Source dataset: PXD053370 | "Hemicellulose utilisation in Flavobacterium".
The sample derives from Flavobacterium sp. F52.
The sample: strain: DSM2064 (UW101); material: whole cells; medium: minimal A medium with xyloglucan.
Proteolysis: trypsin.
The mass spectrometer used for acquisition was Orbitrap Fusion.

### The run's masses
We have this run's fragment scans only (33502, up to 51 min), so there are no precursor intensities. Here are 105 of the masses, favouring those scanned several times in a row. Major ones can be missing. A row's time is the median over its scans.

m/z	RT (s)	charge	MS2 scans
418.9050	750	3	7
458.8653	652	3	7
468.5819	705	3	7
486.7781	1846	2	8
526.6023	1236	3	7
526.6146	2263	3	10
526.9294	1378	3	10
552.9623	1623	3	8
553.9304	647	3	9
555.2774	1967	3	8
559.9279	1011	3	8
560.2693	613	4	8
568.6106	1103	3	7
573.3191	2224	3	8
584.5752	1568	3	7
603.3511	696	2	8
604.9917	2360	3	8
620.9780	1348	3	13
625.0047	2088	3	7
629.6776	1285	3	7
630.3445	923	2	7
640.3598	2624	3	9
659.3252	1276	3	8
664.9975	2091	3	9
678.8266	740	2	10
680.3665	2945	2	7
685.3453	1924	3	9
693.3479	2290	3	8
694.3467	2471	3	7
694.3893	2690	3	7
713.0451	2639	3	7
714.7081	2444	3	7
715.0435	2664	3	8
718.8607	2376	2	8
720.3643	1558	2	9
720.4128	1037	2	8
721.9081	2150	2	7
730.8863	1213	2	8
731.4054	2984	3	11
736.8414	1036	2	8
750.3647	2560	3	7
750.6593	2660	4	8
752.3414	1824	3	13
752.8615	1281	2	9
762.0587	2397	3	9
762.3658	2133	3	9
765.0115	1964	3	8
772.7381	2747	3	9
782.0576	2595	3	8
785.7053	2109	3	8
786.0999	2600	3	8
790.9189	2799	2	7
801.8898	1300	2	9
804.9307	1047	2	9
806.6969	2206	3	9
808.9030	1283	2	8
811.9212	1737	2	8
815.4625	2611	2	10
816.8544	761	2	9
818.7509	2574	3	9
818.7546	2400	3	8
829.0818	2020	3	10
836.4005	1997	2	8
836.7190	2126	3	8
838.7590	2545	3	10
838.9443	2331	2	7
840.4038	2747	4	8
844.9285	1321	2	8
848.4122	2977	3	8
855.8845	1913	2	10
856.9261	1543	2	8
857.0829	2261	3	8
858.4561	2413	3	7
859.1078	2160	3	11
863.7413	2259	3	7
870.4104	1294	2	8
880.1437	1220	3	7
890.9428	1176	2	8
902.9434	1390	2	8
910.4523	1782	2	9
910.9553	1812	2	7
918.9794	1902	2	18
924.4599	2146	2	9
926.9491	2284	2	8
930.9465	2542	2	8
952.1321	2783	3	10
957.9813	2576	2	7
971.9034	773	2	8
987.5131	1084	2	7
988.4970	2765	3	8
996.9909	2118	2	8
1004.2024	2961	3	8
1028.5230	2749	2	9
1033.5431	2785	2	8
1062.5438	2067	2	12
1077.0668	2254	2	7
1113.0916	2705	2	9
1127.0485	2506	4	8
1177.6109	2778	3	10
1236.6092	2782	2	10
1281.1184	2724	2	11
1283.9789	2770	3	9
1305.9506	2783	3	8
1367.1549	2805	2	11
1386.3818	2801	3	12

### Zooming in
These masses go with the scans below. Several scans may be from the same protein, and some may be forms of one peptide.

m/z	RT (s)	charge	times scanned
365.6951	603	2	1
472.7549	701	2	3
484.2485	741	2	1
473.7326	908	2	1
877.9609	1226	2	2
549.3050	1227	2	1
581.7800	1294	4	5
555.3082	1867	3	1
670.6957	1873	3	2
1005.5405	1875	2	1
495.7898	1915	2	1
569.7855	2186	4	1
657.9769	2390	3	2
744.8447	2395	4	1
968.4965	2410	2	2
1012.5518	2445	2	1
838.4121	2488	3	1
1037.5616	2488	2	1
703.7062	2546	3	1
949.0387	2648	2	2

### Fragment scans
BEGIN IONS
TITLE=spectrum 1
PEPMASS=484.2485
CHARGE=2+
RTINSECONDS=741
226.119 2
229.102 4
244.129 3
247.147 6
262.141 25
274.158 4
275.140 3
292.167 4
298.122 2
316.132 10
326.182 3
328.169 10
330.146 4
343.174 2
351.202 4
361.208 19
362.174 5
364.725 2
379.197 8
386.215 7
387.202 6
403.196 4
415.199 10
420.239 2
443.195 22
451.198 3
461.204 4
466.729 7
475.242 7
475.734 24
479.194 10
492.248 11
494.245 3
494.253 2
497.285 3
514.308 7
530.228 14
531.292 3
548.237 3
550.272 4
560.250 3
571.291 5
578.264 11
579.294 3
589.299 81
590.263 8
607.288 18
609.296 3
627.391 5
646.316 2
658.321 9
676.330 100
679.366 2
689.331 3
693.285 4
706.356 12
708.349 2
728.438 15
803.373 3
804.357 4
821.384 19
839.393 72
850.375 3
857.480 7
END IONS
Proposed sequence: KYSPMVDK - 0.99
Labelled peaks: y(2) = 262.141, y(3) = 361.208, y(4) = 492.248, y(5) = 589.299, y(6) = 676.330, y(7) = 839.393, b(2) = 292.167, b(3) = 379.197, b(5) = 607.288, b(6) = 706.356, b(7) = 821.384, y(2)-H2O = 244.129, y(5)-H2O = 571.291, y(6)-H2O = 658.321, b(2)-H2O = 274.158, b(2)-NH3 = 275.140, b(3)-NH3 = 362.174, b(5)-NH3 = 590.263, b(6)-NH3 = 689.331, b(7)-H2O = 803.373, b(7)-NH3 = 804.357, a(3) = 351.202, a(5) = 579.294, precursor-H2O 2+ = 475.242, precursor-NH3 2+ = 475.734, internal SPM-H2O = 298.122, internal SPM = 316.132, internal PMV = 328.169, internal SPMV = 415.199, internal PMVD = 443.195, internal YSPM = 479.194

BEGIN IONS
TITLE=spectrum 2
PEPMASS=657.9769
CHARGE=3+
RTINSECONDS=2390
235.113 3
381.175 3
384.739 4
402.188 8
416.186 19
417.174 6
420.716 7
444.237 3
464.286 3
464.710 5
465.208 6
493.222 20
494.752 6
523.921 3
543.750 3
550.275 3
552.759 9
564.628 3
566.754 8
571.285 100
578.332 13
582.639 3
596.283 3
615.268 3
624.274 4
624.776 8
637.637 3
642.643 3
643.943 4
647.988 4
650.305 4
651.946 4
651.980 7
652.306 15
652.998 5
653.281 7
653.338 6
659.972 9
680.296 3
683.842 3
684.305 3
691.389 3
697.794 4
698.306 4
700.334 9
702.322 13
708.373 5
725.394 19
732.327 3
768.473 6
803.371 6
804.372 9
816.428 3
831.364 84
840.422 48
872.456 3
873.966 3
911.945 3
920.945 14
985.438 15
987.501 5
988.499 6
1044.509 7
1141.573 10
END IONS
Proposed sequence: MGVREEEPGFDFNGFLK - 0.99
Source protein: a variant or close relative of Beta-lactamase-related domain-containing protein (SAMN02927916_0738, A0ABY0LAJ9, Flavobacterium anhuiense)
Labelled peaks: y(4) = 464.286, y(5) = 578.332, y(6) = 725.394, y(7) = 840.422, y(7) 2+ = 420.716, y(8) = 987.501, y(9) = 1044.509, y(10) = 1141.573, y(10) 2+ = 571.285, y(12) 2+ = 700.334, y(16) 2+ = 920.945, b(4) = 444.237, b(6) = 702.322, b(7) = 831.364, b(7) 2+ = 416.186, b(8) 2+ = 464.710, b(9) = 985.438, b(9) 2+ = 493.222, b(10) 2+ = 566.754, b(11) 2+ = 624.274, b(12) 2+ = 697.794, y(6)-NH3 = 708.373, y(16)-H2O 2+ = 911.945, b(6)-H2O = 684.305, b(11)-H2O 2+ = 615.268, a(7) = 803.371, precursor-H2O 3+ = 651.980, precursor-NH3 3+ = 652.306, internal PGFD = 417.174, y(8) 13C = 988.499

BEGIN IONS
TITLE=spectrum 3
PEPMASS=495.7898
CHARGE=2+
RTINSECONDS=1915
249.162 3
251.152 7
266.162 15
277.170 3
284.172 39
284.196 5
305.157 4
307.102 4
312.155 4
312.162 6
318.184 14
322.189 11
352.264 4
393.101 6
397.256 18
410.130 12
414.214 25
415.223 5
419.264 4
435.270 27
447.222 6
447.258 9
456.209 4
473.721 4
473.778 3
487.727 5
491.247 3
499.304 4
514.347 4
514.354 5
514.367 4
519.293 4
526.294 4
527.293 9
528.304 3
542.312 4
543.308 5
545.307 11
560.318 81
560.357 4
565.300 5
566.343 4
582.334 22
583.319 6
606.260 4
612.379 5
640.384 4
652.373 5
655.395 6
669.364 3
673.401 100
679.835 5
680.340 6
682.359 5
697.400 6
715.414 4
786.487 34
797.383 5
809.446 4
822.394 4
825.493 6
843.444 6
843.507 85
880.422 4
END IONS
Proposed sequence: FGLLYLHK - 0.99
Source protein: Beta-lactamase-related domain-containing protein (SAMN02927916_0738, A0ABY0LAJ9, Flavobacterium anhuiense)
Labelled peaks: y(2) = 284.172, y(3) = 397.256, y(4) = 560.318, y(5) = 673.401, y(6) = 786.487, y(7) = 843.507, b(3) = 318.184, y(2)-H2O = 266.162, y(4)-H2O = 542.312, internal LH = 251.152, internal GLL = 284.196, internal YLH = 414.214, internal GLLY = 447.258, internal LYLH = 527.293

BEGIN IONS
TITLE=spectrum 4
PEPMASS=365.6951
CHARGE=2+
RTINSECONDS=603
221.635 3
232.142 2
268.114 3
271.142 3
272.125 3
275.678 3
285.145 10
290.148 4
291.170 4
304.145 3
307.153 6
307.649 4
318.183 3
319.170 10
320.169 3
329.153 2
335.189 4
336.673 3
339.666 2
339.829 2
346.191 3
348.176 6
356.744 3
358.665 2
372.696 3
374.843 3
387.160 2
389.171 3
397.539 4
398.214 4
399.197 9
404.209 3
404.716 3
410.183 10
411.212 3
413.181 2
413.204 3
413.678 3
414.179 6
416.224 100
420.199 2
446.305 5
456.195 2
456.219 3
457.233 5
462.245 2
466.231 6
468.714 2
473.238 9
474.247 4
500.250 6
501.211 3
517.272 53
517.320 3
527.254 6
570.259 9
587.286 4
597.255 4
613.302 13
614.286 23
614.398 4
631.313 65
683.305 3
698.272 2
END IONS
Proposed sequence: VNTPSGR - 0.99
Labelled peaks: y(2) = 232.142, y(3) = 319.170, y(4) = 416.224, y(5) = 517.272, y(6) = 631.313, y(4)-H2O = 398.214, y(4)-NH3 = 399.197, y(5)-NH3 = 500.250, y(6)-H2O = 613.302, y(6)-NH3 = 614.286, y(6)-H2O 2+ = 307.153, y(6)-NH3 2+ = 307.649

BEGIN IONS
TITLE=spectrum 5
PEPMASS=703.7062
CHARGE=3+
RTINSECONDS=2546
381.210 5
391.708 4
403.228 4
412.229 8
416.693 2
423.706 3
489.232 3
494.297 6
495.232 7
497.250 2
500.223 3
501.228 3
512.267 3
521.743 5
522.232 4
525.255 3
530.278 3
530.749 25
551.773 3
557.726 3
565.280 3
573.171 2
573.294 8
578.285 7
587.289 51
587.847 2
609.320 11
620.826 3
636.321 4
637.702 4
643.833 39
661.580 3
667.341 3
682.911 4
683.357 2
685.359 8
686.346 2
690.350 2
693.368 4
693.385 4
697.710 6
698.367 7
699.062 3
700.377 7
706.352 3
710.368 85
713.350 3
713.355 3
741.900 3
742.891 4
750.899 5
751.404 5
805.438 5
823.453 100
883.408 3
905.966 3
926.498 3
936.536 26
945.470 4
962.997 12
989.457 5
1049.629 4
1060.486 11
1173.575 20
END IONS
Proposed sequence: ALNEKEPYDLLITDLSFK - 0.99
Labelled peaks: y(3) = 381.210, y(4) = 494.297, y(5) = 609.320, y(6) = 710.368, y(7) = 823.453, y(7) 2+ = 412.229, y(8) = 936.536, y(9) = 1049.629, y(15) 2+ = 905.966, y(16) 2+ = 962.997, b(6) = 685.359, b(7) 2+ = 391.708, b(8) = 945.470, b(9) = 1060.486, b(9) 2+ = 530.749, b(10) = 1173.575, b(10) 2+ = 587.289, b(11) 2+ = 643.833, b(12) 2+ = 700.377, b(13) 2+ = 750.899, y(7)-H2O = 805.438, y(7)-H2O 2+ = 403.228, b(6)-H2O = 667.341, b(9)-H2O 2+ = 521.743, b(9)-NH3 2+ = 522.232, b(10)-H2O 2+ = 578.285, b(13)-H2O 2+ = 741.900, precursor-H2O 3+ = 697.710, internal PYDL = 489.232, internal NEKE = 501.228, b(13) 2+ 13C = 751.404

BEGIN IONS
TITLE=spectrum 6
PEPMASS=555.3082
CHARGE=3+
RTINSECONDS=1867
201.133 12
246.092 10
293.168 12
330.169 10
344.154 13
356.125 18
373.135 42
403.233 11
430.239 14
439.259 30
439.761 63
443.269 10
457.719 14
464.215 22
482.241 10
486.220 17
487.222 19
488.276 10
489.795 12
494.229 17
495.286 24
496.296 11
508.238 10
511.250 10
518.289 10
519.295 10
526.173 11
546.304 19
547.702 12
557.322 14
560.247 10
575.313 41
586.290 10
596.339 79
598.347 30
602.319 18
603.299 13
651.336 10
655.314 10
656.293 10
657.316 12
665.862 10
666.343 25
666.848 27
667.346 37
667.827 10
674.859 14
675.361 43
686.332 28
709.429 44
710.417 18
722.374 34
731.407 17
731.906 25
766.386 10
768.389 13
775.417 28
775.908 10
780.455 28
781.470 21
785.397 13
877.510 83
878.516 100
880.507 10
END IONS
Proposed sequence: no reliable match

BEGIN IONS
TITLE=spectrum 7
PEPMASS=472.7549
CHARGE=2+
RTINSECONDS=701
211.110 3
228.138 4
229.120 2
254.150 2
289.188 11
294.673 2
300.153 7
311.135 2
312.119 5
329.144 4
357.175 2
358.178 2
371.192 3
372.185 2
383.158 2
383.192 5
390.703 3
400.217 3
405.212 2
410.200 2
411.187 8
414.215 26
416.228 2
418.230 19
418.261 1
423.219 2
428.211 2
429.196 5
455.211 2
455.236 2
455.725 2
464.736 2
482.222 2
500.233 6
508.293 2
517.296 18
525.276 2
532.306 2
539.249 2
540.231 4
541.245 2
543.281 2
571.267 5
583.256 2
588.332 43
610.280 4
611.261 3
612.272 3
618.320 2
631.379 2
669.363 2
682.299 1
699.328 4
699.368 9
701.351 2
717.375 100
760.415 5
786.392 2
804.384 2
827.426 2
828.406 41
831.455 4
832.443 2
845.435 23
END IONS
Proposed sequence: VQEAVEAAK - 0.99
Labelled peaks: y(3) = 289.188, y(4) = 418.230, y(5) = 517.296, y(6) = 588.332, y(6) 2+ = 294.673, y(7) = 717.375, y(8) = 845.435, y(8) 2+ = 423.219, b(2) = 228.138, b(3) = 357.175, b(4) = 428.211, y(4)-H2O = 400.217, y(7)-H2O = 699.368, y(8)-H2O = 827.426, y(8)-NH3 = 828.406, y(8)-H2O 2+ = 414.215, b(2)-NH3 = 211.110, b(4)-H2O = 410.200, b(4)-NH3 = 411.187, internal EAV = 300.153, internal QEA-H2O = 311.135, internal QEA = 329.144, internal AVEA = 371.192, internal EAVE = 429.196

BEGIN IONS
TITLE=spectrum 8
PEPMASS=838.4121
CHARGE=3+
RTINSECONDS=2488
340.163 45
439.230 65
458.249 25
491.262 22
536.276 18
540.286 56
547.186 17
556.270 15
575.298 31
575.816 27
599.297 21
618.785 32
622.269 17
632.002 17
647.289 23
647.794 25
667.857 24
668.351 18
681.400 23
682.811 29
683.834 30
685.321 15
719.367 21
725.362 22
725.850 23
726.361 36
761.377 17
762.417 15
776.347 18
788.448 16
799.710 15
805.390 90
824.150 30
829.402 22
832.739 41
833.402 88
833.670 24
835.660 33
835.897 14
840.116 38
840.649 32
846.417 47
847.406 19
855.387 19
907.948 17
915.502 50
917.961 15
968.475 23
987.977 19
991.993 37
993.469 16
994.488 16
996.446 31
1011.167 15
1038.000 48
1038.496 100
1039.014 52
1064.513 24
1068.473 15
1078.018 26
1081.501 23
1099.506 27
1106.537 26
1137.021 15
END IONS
Proposed sequence: VPNQPYFFAN(deam)GGAAYSFHNLIGK - 0.75
Labelled peaks: y(6) = 681.400, y(8) = 915.502, y(8) 2+ = 458.249, y(10) 2+ = 575.298, y(13) 2+ = 667.857, y(14) 2+ = 725.362, y(17) 2+ = 907.948, y(19) 2+ = 1038.000, y(22) 3+ = 805.390, b(4) = 439.230, b(5) = 536.276, b(7) = 846.417, b(8) = 993.469, b(9) = 1064.513, b(7)-NH3 = 829.402, precursor-NH3 3+ = 832.739, internal PNQ = 340.163, y(19) 2+ 13C = 1038.496

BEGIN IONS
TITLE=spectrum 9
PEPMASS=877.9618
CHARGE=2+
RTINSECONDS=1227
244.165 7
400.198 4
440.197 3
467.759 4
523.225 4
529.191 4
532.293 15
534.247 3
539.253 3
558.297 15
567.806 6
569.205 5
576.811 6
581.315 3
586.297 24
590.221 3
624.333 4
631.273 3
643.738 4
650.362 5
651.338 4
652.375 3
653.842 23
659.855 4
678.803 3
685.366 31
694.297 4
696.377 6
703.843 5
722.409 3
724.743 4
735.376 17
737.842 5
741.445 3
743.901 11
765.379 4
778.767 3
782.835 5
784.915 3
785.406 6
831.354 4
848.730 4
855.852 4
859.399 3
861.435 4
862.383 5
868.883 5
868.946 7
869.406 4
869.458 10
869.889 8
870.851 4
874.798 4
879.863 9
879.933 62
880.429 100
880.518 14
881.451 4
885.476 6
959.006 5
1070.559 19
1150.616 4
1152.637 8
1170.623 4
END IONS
Proposed sequence: SVVYHVGGATLQQGNPK - 0.90
Source protein: Glycosyl transferase family protein (NU08_4149, A0A444VTC2, Flavobacterium anhuiense)
Labelled peaks: y(2) = 244.165, y(8) = 885.476, y(11) = 1070.559, y(13) 2+ = 653.842, y(14) 2+ = 735.376, y(15) 2+ = 784.915, b(5) = 586.297, b(6) = 685.366, internal VYH = 400.198

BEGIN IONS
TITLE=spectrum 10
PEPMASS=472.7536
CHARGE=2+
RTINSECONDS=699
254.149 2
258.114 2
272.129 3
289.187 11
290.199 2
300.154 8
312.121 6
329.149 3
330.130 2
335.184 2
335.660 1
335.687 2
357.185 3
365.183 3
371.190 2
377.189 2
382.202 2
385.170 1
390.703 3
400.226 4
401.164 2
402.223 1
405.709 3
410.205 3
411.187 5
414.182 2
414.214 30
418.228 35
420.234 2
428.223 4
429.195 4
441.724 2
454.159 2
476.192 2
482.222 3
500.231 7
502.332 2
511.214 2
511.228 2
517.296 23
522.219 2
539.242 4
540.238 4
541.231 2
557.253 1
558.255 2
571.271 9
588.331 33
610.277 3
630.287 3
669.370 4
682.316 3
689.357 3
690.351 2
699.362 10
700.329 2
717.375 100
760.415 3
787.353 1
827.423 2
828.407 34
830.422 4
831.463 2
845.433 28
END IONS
Same precursor as scan 7 and at about the same time. Recurring here: scan 7's y(3), y(4), y(5), y(6), y(7) and y(8).
Proposed sequence: VQEAVEAAK - 0.99
Labelled peaks: y(3) = 289.187, y(4) = 418.228, y(5) = 517.296, y(6) = 588.331, y(7) = 717.375, y(8) = 845.433, y(7)-H2O = 699.362, y(8)-H2O = 827.423, y(8)-NH3 = 828.407, y(8)-H2O 2+ = 414.214, b(4)-H2O = 410.205, b(4)-NH3 = 411.187, internal EAV = 300.154, internal AVEA = 371.190, internal EAVE = 429.195

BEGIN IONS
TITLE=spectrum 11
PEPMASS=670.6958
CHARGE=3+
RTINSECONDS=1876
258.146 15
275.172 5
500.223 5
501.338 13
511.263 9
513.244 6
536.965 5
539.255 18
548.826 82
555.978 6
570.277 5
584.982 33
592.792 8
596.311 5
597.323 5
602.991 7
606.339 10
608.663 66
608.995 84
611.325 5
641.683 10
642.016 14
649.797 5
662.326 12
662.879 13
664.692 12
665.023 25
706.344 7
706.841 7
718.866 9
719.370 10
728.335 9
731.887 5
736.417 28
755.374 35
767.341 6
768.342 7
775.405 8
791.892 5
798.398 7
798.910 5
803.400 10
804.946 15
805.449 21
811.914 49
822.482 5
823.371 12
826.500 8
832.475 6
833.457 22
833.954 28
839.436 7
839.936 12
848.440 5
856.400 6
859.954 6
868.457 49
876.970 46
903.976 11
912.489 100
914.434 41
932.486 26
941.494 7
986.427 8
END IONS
Proposed sequence: SVASGHFIDNRPLDLIQK - 0.99
Source protein: Beta-lactamase-related domain-containing protein (SAMN02927916_0738, A0ABY0LAJ9, Flavobacterium anhuiense)
Labelled peaks: y(2) = 275.172, y(4) = 501.338, y(7) = 826.500, y(9) 2+ = 548.826, y(10) 2+ = 606.339, y(11) 2+ = 662.879, y(12) 2+ = 736.417, y(13) 2+ = 804.946, y(14) 2+ = 833.457, y(15) 2+ = 876.970, y(15) 3+ = 584.982, y(16) 2+ = 912.489, y(16) 3+ = 608.663, y(17) 3+ = 641.683, b(3) = 258.146, b(6) = 539.255, b(9) = 914.434, b(11) 2+ = 592.792, b(14) 2+ = 755.374, b(15) 2+ = 811.914, b(16) 2+ = 868.457, b(17) 2+ = 932.486, y(16)-NH3 2+ = 903.976, b(15)-NH3 2+ = 803.400, a(6) = 511.263, precursor-H2O 3+ = 664.692, precursor-NH3 3+ = 665.023, internal HFID = 513.244, y(16) 3+ 13C = 608.995, y(17) 3+ 13C = 642.016, y(13) 2+ 13C = 805.449, y(14) 2+ 13C = 833.954

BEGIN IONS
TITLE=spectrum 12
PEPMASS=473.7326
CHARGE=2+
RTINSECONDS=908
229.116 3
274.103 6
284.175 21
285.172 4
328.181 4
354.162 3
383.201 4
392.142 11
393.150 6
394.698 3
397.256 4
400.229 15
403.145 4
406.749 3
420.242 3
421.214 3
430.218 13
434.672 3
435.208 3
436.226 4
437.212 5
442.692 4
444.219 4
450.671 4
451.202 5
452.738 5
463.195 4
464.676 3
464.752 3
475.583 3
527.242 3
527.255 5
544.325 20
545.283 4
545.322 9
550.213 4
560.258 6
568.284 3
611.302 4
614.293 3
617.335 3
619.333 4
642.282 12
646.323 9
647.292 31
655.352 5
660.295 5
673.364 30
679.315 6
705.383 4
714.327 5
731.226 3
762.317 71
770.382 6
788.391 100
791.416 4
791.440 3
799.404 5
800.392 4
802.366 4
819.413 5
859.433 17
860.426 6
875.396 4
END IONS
Proposed sequence: SADEFIHK - 0.99
Labelled peaks: y(2) = 284.175, y(3) = 397.256, y(4) = 544.325, y(5) = 673.364, y(6) = 788.391, y(6) 2+ = 394.698, y(7) = 859.433, y(7) 2+ = 430.218, b(3) = 274.103, b(4) = 403.145, b(5) = 550.213, y(5)-H2O = 655.352, y(5)-H2O 2+ = 328.181, y(6)-H2O = 770.382, y(7)-H2O 2+ = 421.214, internal DEF = 392.142

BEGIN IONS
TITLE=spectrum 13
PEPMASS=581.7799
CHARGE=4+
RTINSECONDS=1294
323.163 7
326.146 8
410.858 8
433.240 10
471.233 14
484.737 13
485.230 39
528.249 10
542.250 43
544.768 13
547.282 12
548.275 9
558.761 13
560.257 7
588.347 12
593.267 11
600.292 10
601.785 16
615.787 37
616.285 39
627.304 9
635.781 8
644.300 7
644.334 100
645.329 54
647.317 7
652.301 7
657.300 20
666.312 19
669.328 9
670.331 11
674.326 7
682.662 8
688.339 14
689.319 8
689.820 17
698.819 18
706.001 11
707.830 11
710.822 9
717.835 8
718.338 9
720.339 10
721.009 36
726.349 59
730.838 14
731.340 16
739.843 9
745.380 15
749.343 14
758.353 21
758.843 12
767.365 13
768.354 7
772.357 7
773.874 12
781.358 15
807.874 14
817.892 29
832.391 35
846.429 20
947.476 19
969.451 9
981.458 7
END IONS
Proposed sequence: no peptide assigned

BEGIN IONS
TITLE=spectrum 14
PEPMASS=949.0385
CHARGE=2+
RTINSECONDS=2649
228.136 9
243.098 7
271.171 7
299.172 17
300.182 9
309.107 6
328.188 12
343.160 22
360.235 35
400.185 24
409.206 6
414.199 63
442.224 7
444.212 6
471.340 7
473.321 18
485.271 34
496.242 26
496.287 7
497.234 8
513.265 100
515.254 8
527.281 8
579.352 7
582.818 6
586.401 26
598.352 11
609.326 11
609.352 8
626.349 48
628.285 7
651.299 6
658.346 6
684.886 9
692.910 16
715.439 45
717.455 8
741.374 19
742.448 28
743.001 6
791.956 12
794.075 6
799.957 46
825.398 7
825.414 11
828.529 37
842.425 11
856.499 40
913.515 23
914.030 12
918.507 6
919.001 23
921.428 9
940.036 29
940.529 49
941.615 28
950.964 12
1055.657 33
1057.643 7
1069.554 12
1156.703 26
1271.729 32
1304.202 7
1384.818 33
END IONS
Proposed sequence: ANIDVLDTNLLELLGKR - 0.99
Labelled peaks: y(3) = 360.235, y(4) = 473.321, y(5) = 586.401, y(6) = 715.439, y(7) = 828.529, y(8) = 941.615, y(9) = 1055.657, y(10) = 1156.703, y(11) = 1271.729, y(12) = 1384.818, y(12) 2+ = 692.910, y(13) 2+ = 742.448, y(14) 2+ = 799.957, y(15) 2+ = 856.499, y(16) 2+ = 913.515, b(3) = 299.172, b(4) = 414.199, b(5) = 513.265, b(6) = 626.349, b(7) = 741.374, b(8) = 842.425, b(10) = 1069.554, b(5)-NH3 = 496.242, b(6)-NH3 = 609.326, b(8)-NH3 = 825.398, a(5) = 485.271, a(6) = 598.352, precursor-H2O 2+ = 940.036, precursor-NH3 2+ = 940.529, internal NI = 228.136, internal IDV = 328.188, internal NID = 343.160, internal LDTN = 444.212

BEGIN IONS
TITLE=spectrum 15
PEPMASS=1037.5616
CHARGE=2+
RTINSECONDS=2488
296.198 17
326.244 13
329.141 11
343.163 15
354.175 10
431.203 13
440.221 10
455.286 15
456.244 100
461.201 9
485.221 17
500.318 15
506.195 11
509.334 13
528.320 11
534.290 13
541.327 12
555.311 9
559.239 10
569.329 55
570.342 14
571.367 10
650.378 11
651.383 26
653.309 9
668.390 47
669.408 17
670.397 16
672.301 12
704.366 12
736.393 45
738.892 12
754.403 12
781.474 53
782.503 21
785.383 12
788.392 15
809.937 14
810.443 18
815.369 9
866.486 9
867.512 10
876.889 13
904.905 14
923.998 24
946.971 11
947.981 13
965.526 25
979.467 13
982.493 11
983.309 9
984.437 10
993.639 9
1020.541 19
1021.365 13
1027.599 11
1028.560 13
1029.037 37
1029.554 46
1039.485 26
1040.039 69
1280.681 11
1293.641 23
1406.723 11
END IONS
Proposed sequence: NLDLIVLNSLQDEGAGFKK - 0.90
Labelled peaks: y(7) = 736.393, y(9) = 979.467, y(12) = 1293.641, y(13) = 1406.723, y(15) 2+ = 809.937, y(16) 2+ = 866.486, y(17) 2+ = 923.998, b(3) = 343.163, b(4) = 456.244, b(5) = 569.329, b(6) = 668.390, b(7) = 781.474, b(6)-H2O = 650.378, b(6)-NH3 = 651.383, b(9)-NH3 = 965.526, precursor-H2O 2+ = 1028.560, precursor-NH3 2+ = 1029.037, internal LIV = 326.244, internal LDLI = 455.286, y(15) 2+ 13C = 810.443

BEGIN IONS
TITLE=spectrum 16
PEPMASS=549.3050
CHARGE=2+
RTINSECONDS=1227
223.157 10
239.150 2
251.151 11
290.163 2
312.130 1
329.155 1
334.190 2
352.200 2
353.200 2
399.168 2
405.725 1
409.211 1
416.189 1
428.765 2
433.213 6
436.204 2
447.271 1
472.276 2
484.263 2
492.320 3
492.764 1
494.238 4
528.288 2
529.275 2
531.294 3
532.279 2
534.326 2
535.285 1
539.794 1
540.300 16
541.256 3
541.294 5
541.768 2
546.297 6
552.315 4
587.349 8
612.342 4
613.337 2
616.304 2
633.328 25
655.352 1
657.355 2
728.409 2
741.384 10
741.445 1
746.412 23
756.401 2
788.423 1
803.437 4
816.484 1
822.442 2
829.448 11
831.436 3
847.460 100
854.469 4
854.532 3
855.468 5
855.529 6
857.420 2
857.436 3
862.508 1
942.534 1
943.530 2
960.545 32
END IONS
Proposed sequence: HLTLSISGNR - 0.99
Labelled peaks: y(4) = 433.213, y(5) = 546.297, y(6) = 633.328, y(7) = 746.412, y(8) = 847.460, y(9) = 960.545, b(2) = 251.151, b(3) = 352.200, b(5) = 552.315, y(3)-NH3 = 329.155, y(4)-NH3 = 416.189, y(5)-H2O = 528.288, y(5)-NH3 = 529.275, y(6)-NH3 = 616.304, y(7)-H2O = 728.409, y(8)-H2O = 829.448, y(9)-H2O = 942.534, y(9)-NH3 = 943.530, b(3)-H2O = 334.190, b(4)-H2O = 447.271, a(2) = 223.157, precursor-H2O 2+ = 540.300

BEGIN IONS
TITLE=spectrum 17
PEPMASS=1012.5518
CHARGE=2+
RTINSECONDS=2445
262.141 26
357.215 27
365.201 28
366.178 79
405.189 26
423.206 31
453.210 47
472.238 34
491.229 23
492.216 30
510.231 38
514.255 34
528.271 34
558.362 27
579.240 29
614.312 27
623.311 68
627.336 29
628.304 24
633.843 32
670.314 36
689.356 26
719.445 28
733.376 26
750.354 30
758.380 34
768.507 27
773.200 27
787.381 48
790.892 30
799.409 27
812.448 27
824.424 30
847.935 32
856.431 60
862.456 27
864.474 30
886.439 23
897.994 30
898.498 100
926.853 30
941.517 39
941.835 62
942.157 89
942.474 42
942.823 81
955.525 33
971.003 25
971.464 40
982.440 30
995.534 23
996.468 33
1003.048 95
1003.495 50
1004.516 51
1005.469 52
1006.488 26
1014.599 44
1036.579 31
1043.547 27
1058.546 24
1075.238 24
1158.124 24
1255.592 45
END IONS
Proposed sequence: unknown
Part of the spectrum fits: DLHSGLYGGAVANPINILAK (2+, m/z 1012.05): b(3) = 366.178, b(4) = 453.210, b(5) = 510.231, y(5) = 558.362, b(6) = 623.311, b(10) = 971.464

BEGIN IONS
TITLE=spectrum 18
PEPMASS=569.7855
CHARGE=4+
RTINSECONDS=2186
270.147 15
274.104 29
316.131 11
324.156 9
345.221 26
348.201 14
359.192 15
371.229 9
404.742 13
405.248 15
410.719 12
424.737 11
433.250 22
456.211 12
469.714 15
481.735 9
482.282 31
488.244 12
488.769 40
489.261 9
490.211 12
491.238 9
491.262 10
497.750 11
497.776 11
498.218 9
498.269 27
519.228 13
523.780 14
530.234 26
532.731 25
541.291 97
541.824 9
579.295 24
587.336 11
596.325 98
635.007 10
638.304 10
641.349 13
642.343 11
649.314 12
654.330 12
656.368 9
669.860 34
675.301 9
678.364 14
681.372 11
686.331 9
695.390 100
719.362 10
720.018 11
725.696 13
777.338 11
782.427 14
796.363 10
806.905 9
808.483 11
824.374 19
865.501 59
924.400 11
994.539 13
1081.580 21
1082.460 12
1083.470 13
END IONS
Proposed sequence: TGFSHFFNGSISEGLVNHAVR - 0.99
Labelled peaks: y(3) = 345.221, y(4) = 482.282, y(5) = 596.325, y(6) = 695.390, y(6) 2+ = 348.201, y(7) = 808.483, y(7) 2+ = 404.742, y(8) = 865.501, y(8) 2+ = 433.250, y(9) = 994.539, y(9) 2+ = 497.776, y(10) = 1081.580, y(10) 2+ = 541.291, y(12) 2+ = 641.349, y(13) 2+ = 669.860, y(20) 3+ = 725.696, b(5) = 530.234, b(7) = 824.374, b(8) 2+ = 469.714, b(9) 2+ = 498.218, b(10) = 1082.460, y(5)-NH3 = 579.295, y(6)-NH3 = 678.364, y(8)-NH3 2+ = 424.737, y(9)-H2O 2+ = 488.769, y(9)-NH3 2+ = 489.261, b(10)-H2O 2+ = 532.731, internal SEG = 274.104, b(10) 13C = 1083.470

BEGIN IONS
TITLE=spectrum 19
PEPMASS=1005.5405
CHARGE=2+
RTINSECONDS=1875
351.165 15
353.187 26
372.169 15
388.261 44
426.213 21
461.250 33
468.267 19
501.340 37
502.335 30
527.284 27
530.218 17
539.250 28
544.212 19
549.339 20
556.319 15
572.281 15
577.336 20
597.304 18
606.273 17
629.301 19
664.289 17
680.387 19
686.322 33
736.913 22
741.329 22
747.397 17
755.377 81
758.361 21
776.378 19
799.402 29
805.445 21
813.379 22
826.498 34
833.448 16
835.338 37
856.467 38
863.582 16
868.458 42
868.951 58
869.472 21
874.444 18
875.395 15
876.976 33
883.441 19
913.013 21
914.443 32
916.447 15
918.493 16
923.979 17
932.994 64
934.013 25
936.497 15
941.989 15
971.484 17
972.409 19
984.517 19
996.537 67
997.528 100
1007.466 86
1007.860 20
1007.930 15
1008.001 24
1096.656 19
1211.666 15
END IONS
The same neutral mass as scan 11, in a different charge state and at about the same time. Shared peaks include that scan's b(6), b(9), b(14) 2+, b(16) 2+, y(4), y(7), y(14) 2+ and y(15) 2+.
Proposed sequence: SVASGHFIDNRPLDLIQK - 0.99
Source protein: Beta-lactamase-related domain-containing protein (SAMN02927916_0738, A0ABY0LAJ9, Flavobacterium anhuiense)
Labelled peaks: y(3) = 388.261, y(4) = 501.340, y(7) = 826.498, y(9) = 1096.656, y(10) = 1211.666, y(14) 2+ = 833.448, y(15) 2+ = 876.976, b(6) = 539.250, b(7) = 686.322, b(8) = 799.402, b(9) = 914.443, b(14) 2+ = 755.377, b(16) 2+ = 868.458, b(17)-NH3 2+ = 923.979, precursor-H2O 2+ = 996.537

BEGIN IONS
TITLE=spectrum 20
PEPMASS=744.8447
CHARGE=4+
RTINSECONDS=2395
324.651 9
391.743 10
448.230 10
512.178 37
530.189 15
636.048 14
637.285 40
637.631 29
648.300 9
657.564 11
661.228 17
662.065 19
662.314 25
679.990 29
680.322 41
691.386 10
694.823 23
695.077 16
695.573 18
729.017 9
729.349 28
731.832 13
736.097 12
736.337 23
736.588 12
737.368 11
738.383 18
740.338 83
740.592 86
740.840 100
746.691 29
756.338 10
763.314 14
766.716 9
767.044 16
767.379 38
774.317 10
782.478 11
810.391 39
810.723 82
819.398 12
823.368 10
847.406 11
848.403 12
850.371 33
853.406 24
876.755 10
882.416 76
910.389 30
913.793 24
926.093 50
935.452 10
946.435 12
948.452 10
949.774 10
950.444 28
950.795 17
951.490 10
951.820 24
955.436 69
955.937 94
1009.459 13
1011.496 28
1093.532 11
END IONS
Proposed sequence: EAMSEMIFKPLGMTHTYVFDDDKDR - 0.99
Source protein: CubicO group peptidase, beta-lactamase class C family (pbpE, A0AAC9D3A8, Flavobacterium anhuiense)
Labelled peaks: y(5) = 648.300, y(5) 2+ = 324.651, y(6) = 763.314, y(7) = 910.389, y(8) = 1009.459, y(10) 2+ = 637.285, y(12) 2+ = 756.338, y(14) 2+ = 850.371, y(16) 2+ = 955.436, y(17) 3+ = 679.990, y(18) 3+ = 729.017, y(19) 3+ = 766.716, y(20) 3+ = 810.391, y(21) 3+ = 853.406, y(22) 3+ = 882.416, y(22) 4+ = 662.065, y(23) 3+ = 926.093, y(23) 4+ = 694.823, y(24) 3+ = 949.774, y(16)-H2O 2+ = 946.435, b(5)-H2O = 530.189, b(6)-H2O = 661.228, b(7)-H2O = 774.317, precursor-H2O 4+ = 740.338, precursor-NH3 4+ = 740.592, y(22) 4+ 13C = 662.314, y(17) 3+ 13C = 680.322, y(23) 4+ 13C = 695.077, precursor-NH3 4+ 13C = 740.840, y(19) 3+ 13C = 767.044, y(19) 3+ 13C2 = 767.379, y(20) 3+ 13C = 810.723, y(16) 2+ 13C = 955.937

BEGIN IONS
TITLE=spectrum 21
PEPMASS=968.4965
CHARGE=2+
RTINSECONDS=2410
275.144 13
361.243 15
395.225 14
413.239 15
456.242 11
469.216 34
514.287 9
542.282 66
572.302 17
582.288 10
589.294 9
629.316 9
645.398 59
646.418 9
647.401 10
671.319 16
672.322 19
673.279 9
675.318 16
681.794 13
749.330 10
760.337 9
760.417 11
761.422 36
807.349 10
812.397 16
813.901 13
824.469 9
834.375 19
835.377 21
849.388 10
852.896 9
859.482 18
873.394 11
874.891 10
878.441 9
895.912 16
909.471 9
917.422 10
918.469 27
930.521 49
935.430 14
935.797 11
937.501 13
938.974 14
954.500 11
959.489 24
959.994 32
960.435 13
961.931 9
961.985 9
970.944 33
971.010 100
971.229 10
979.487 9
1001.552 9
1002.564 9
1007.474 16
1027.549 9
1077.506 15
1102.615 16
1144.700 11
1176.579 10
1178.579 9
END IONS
Proposed sequence: TPTIEEYTAAVDGINLTK - 0.98
Labelled peaks: y(3) = 361.243, y(6) = 645.398, y(7) = 760.417, y(8) = 859.482, y(9) = 930.521, y(10) = 1001.552, y(11) = 1102.615, b(4) = 413.239, b(5) = 542.282, b(6) = 671.319, b(7) = 834.375, b(8) = 935.430, b(10) = 1077.506, b(11) = 1176.579, y(17)-NH3 2+ = 909.471, b(4)-H2O = 395.225, b(8)-H2O = 917.422, a(5) = 514.287, precursor-H2O 2+ = 959.489, precursor-NH3 2+ = 959.994, b(7) 13C = 835.377, y(10) 13C = 1002.564

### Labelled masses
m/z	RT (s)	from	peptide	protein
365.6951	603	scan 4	VNTPSGR	-
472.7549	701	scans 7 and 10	VQEAVEAAK	-
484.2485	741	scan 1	KYSPMVDK	-
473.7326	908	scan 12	SADEFIHK	-
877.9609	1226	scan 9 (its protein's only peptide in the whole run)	SVVYHVGGATLQQGNPK	Glycosyl transferase family protein (A0A444VTC2) (rests on one peptide)
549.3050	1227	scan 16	HLTLSISGNR	-
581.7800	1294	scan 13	unassigned	-
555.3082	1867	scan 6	unassigned	-
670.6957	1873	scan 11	SVASGHFIDNRPLDLIQK	Beta-lactamase-related domain-containing protein (A0ABY0LAJ9)
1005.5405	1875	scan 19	SVASGHFIDNRPLDLIQK	Beta-lactamase-related domain-containing protein (A0ABY0LAJ9)
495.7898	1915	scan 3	FGLLYLHK	Beta-lactamase-related domain-containing protein (A0ABY0LAJ9)
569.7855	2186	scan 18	TGFSHFFNGSISEGLVNHAVR	-
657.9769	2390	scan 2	MGVREEEPGFDFNGFLK	a variant or close relative of Beta-lactamase-related domain-containing protein (A0ABY0LAJ9)
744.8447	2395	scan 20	EAMSEMIFKPLGMTHTYVFDDDKDR	pbpE
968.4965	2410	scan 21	TPTIEEYTAAVDGINLTK	-
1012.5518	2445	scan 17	unassigned	-
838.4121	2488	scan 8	VPNQPYFFAN(deam)GGAAYSFHNLIGK (uncertain)	-
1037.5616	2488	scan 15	NLDLIVLNSLQDEGAGFKK	-
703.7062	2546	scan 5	ALNEKEPYDLLITDLSFK	-
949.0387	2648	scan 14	ANIDVLDTNLLELLGKR	-

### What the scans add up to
- Scans 2, 3, 11 and 19: 3 peptides of Beta-lactamase-related domain-containing protein (SAMN02927916_0738, A0ABY0LAJ9, Flavobacterium anhuiense) or of its close relatives.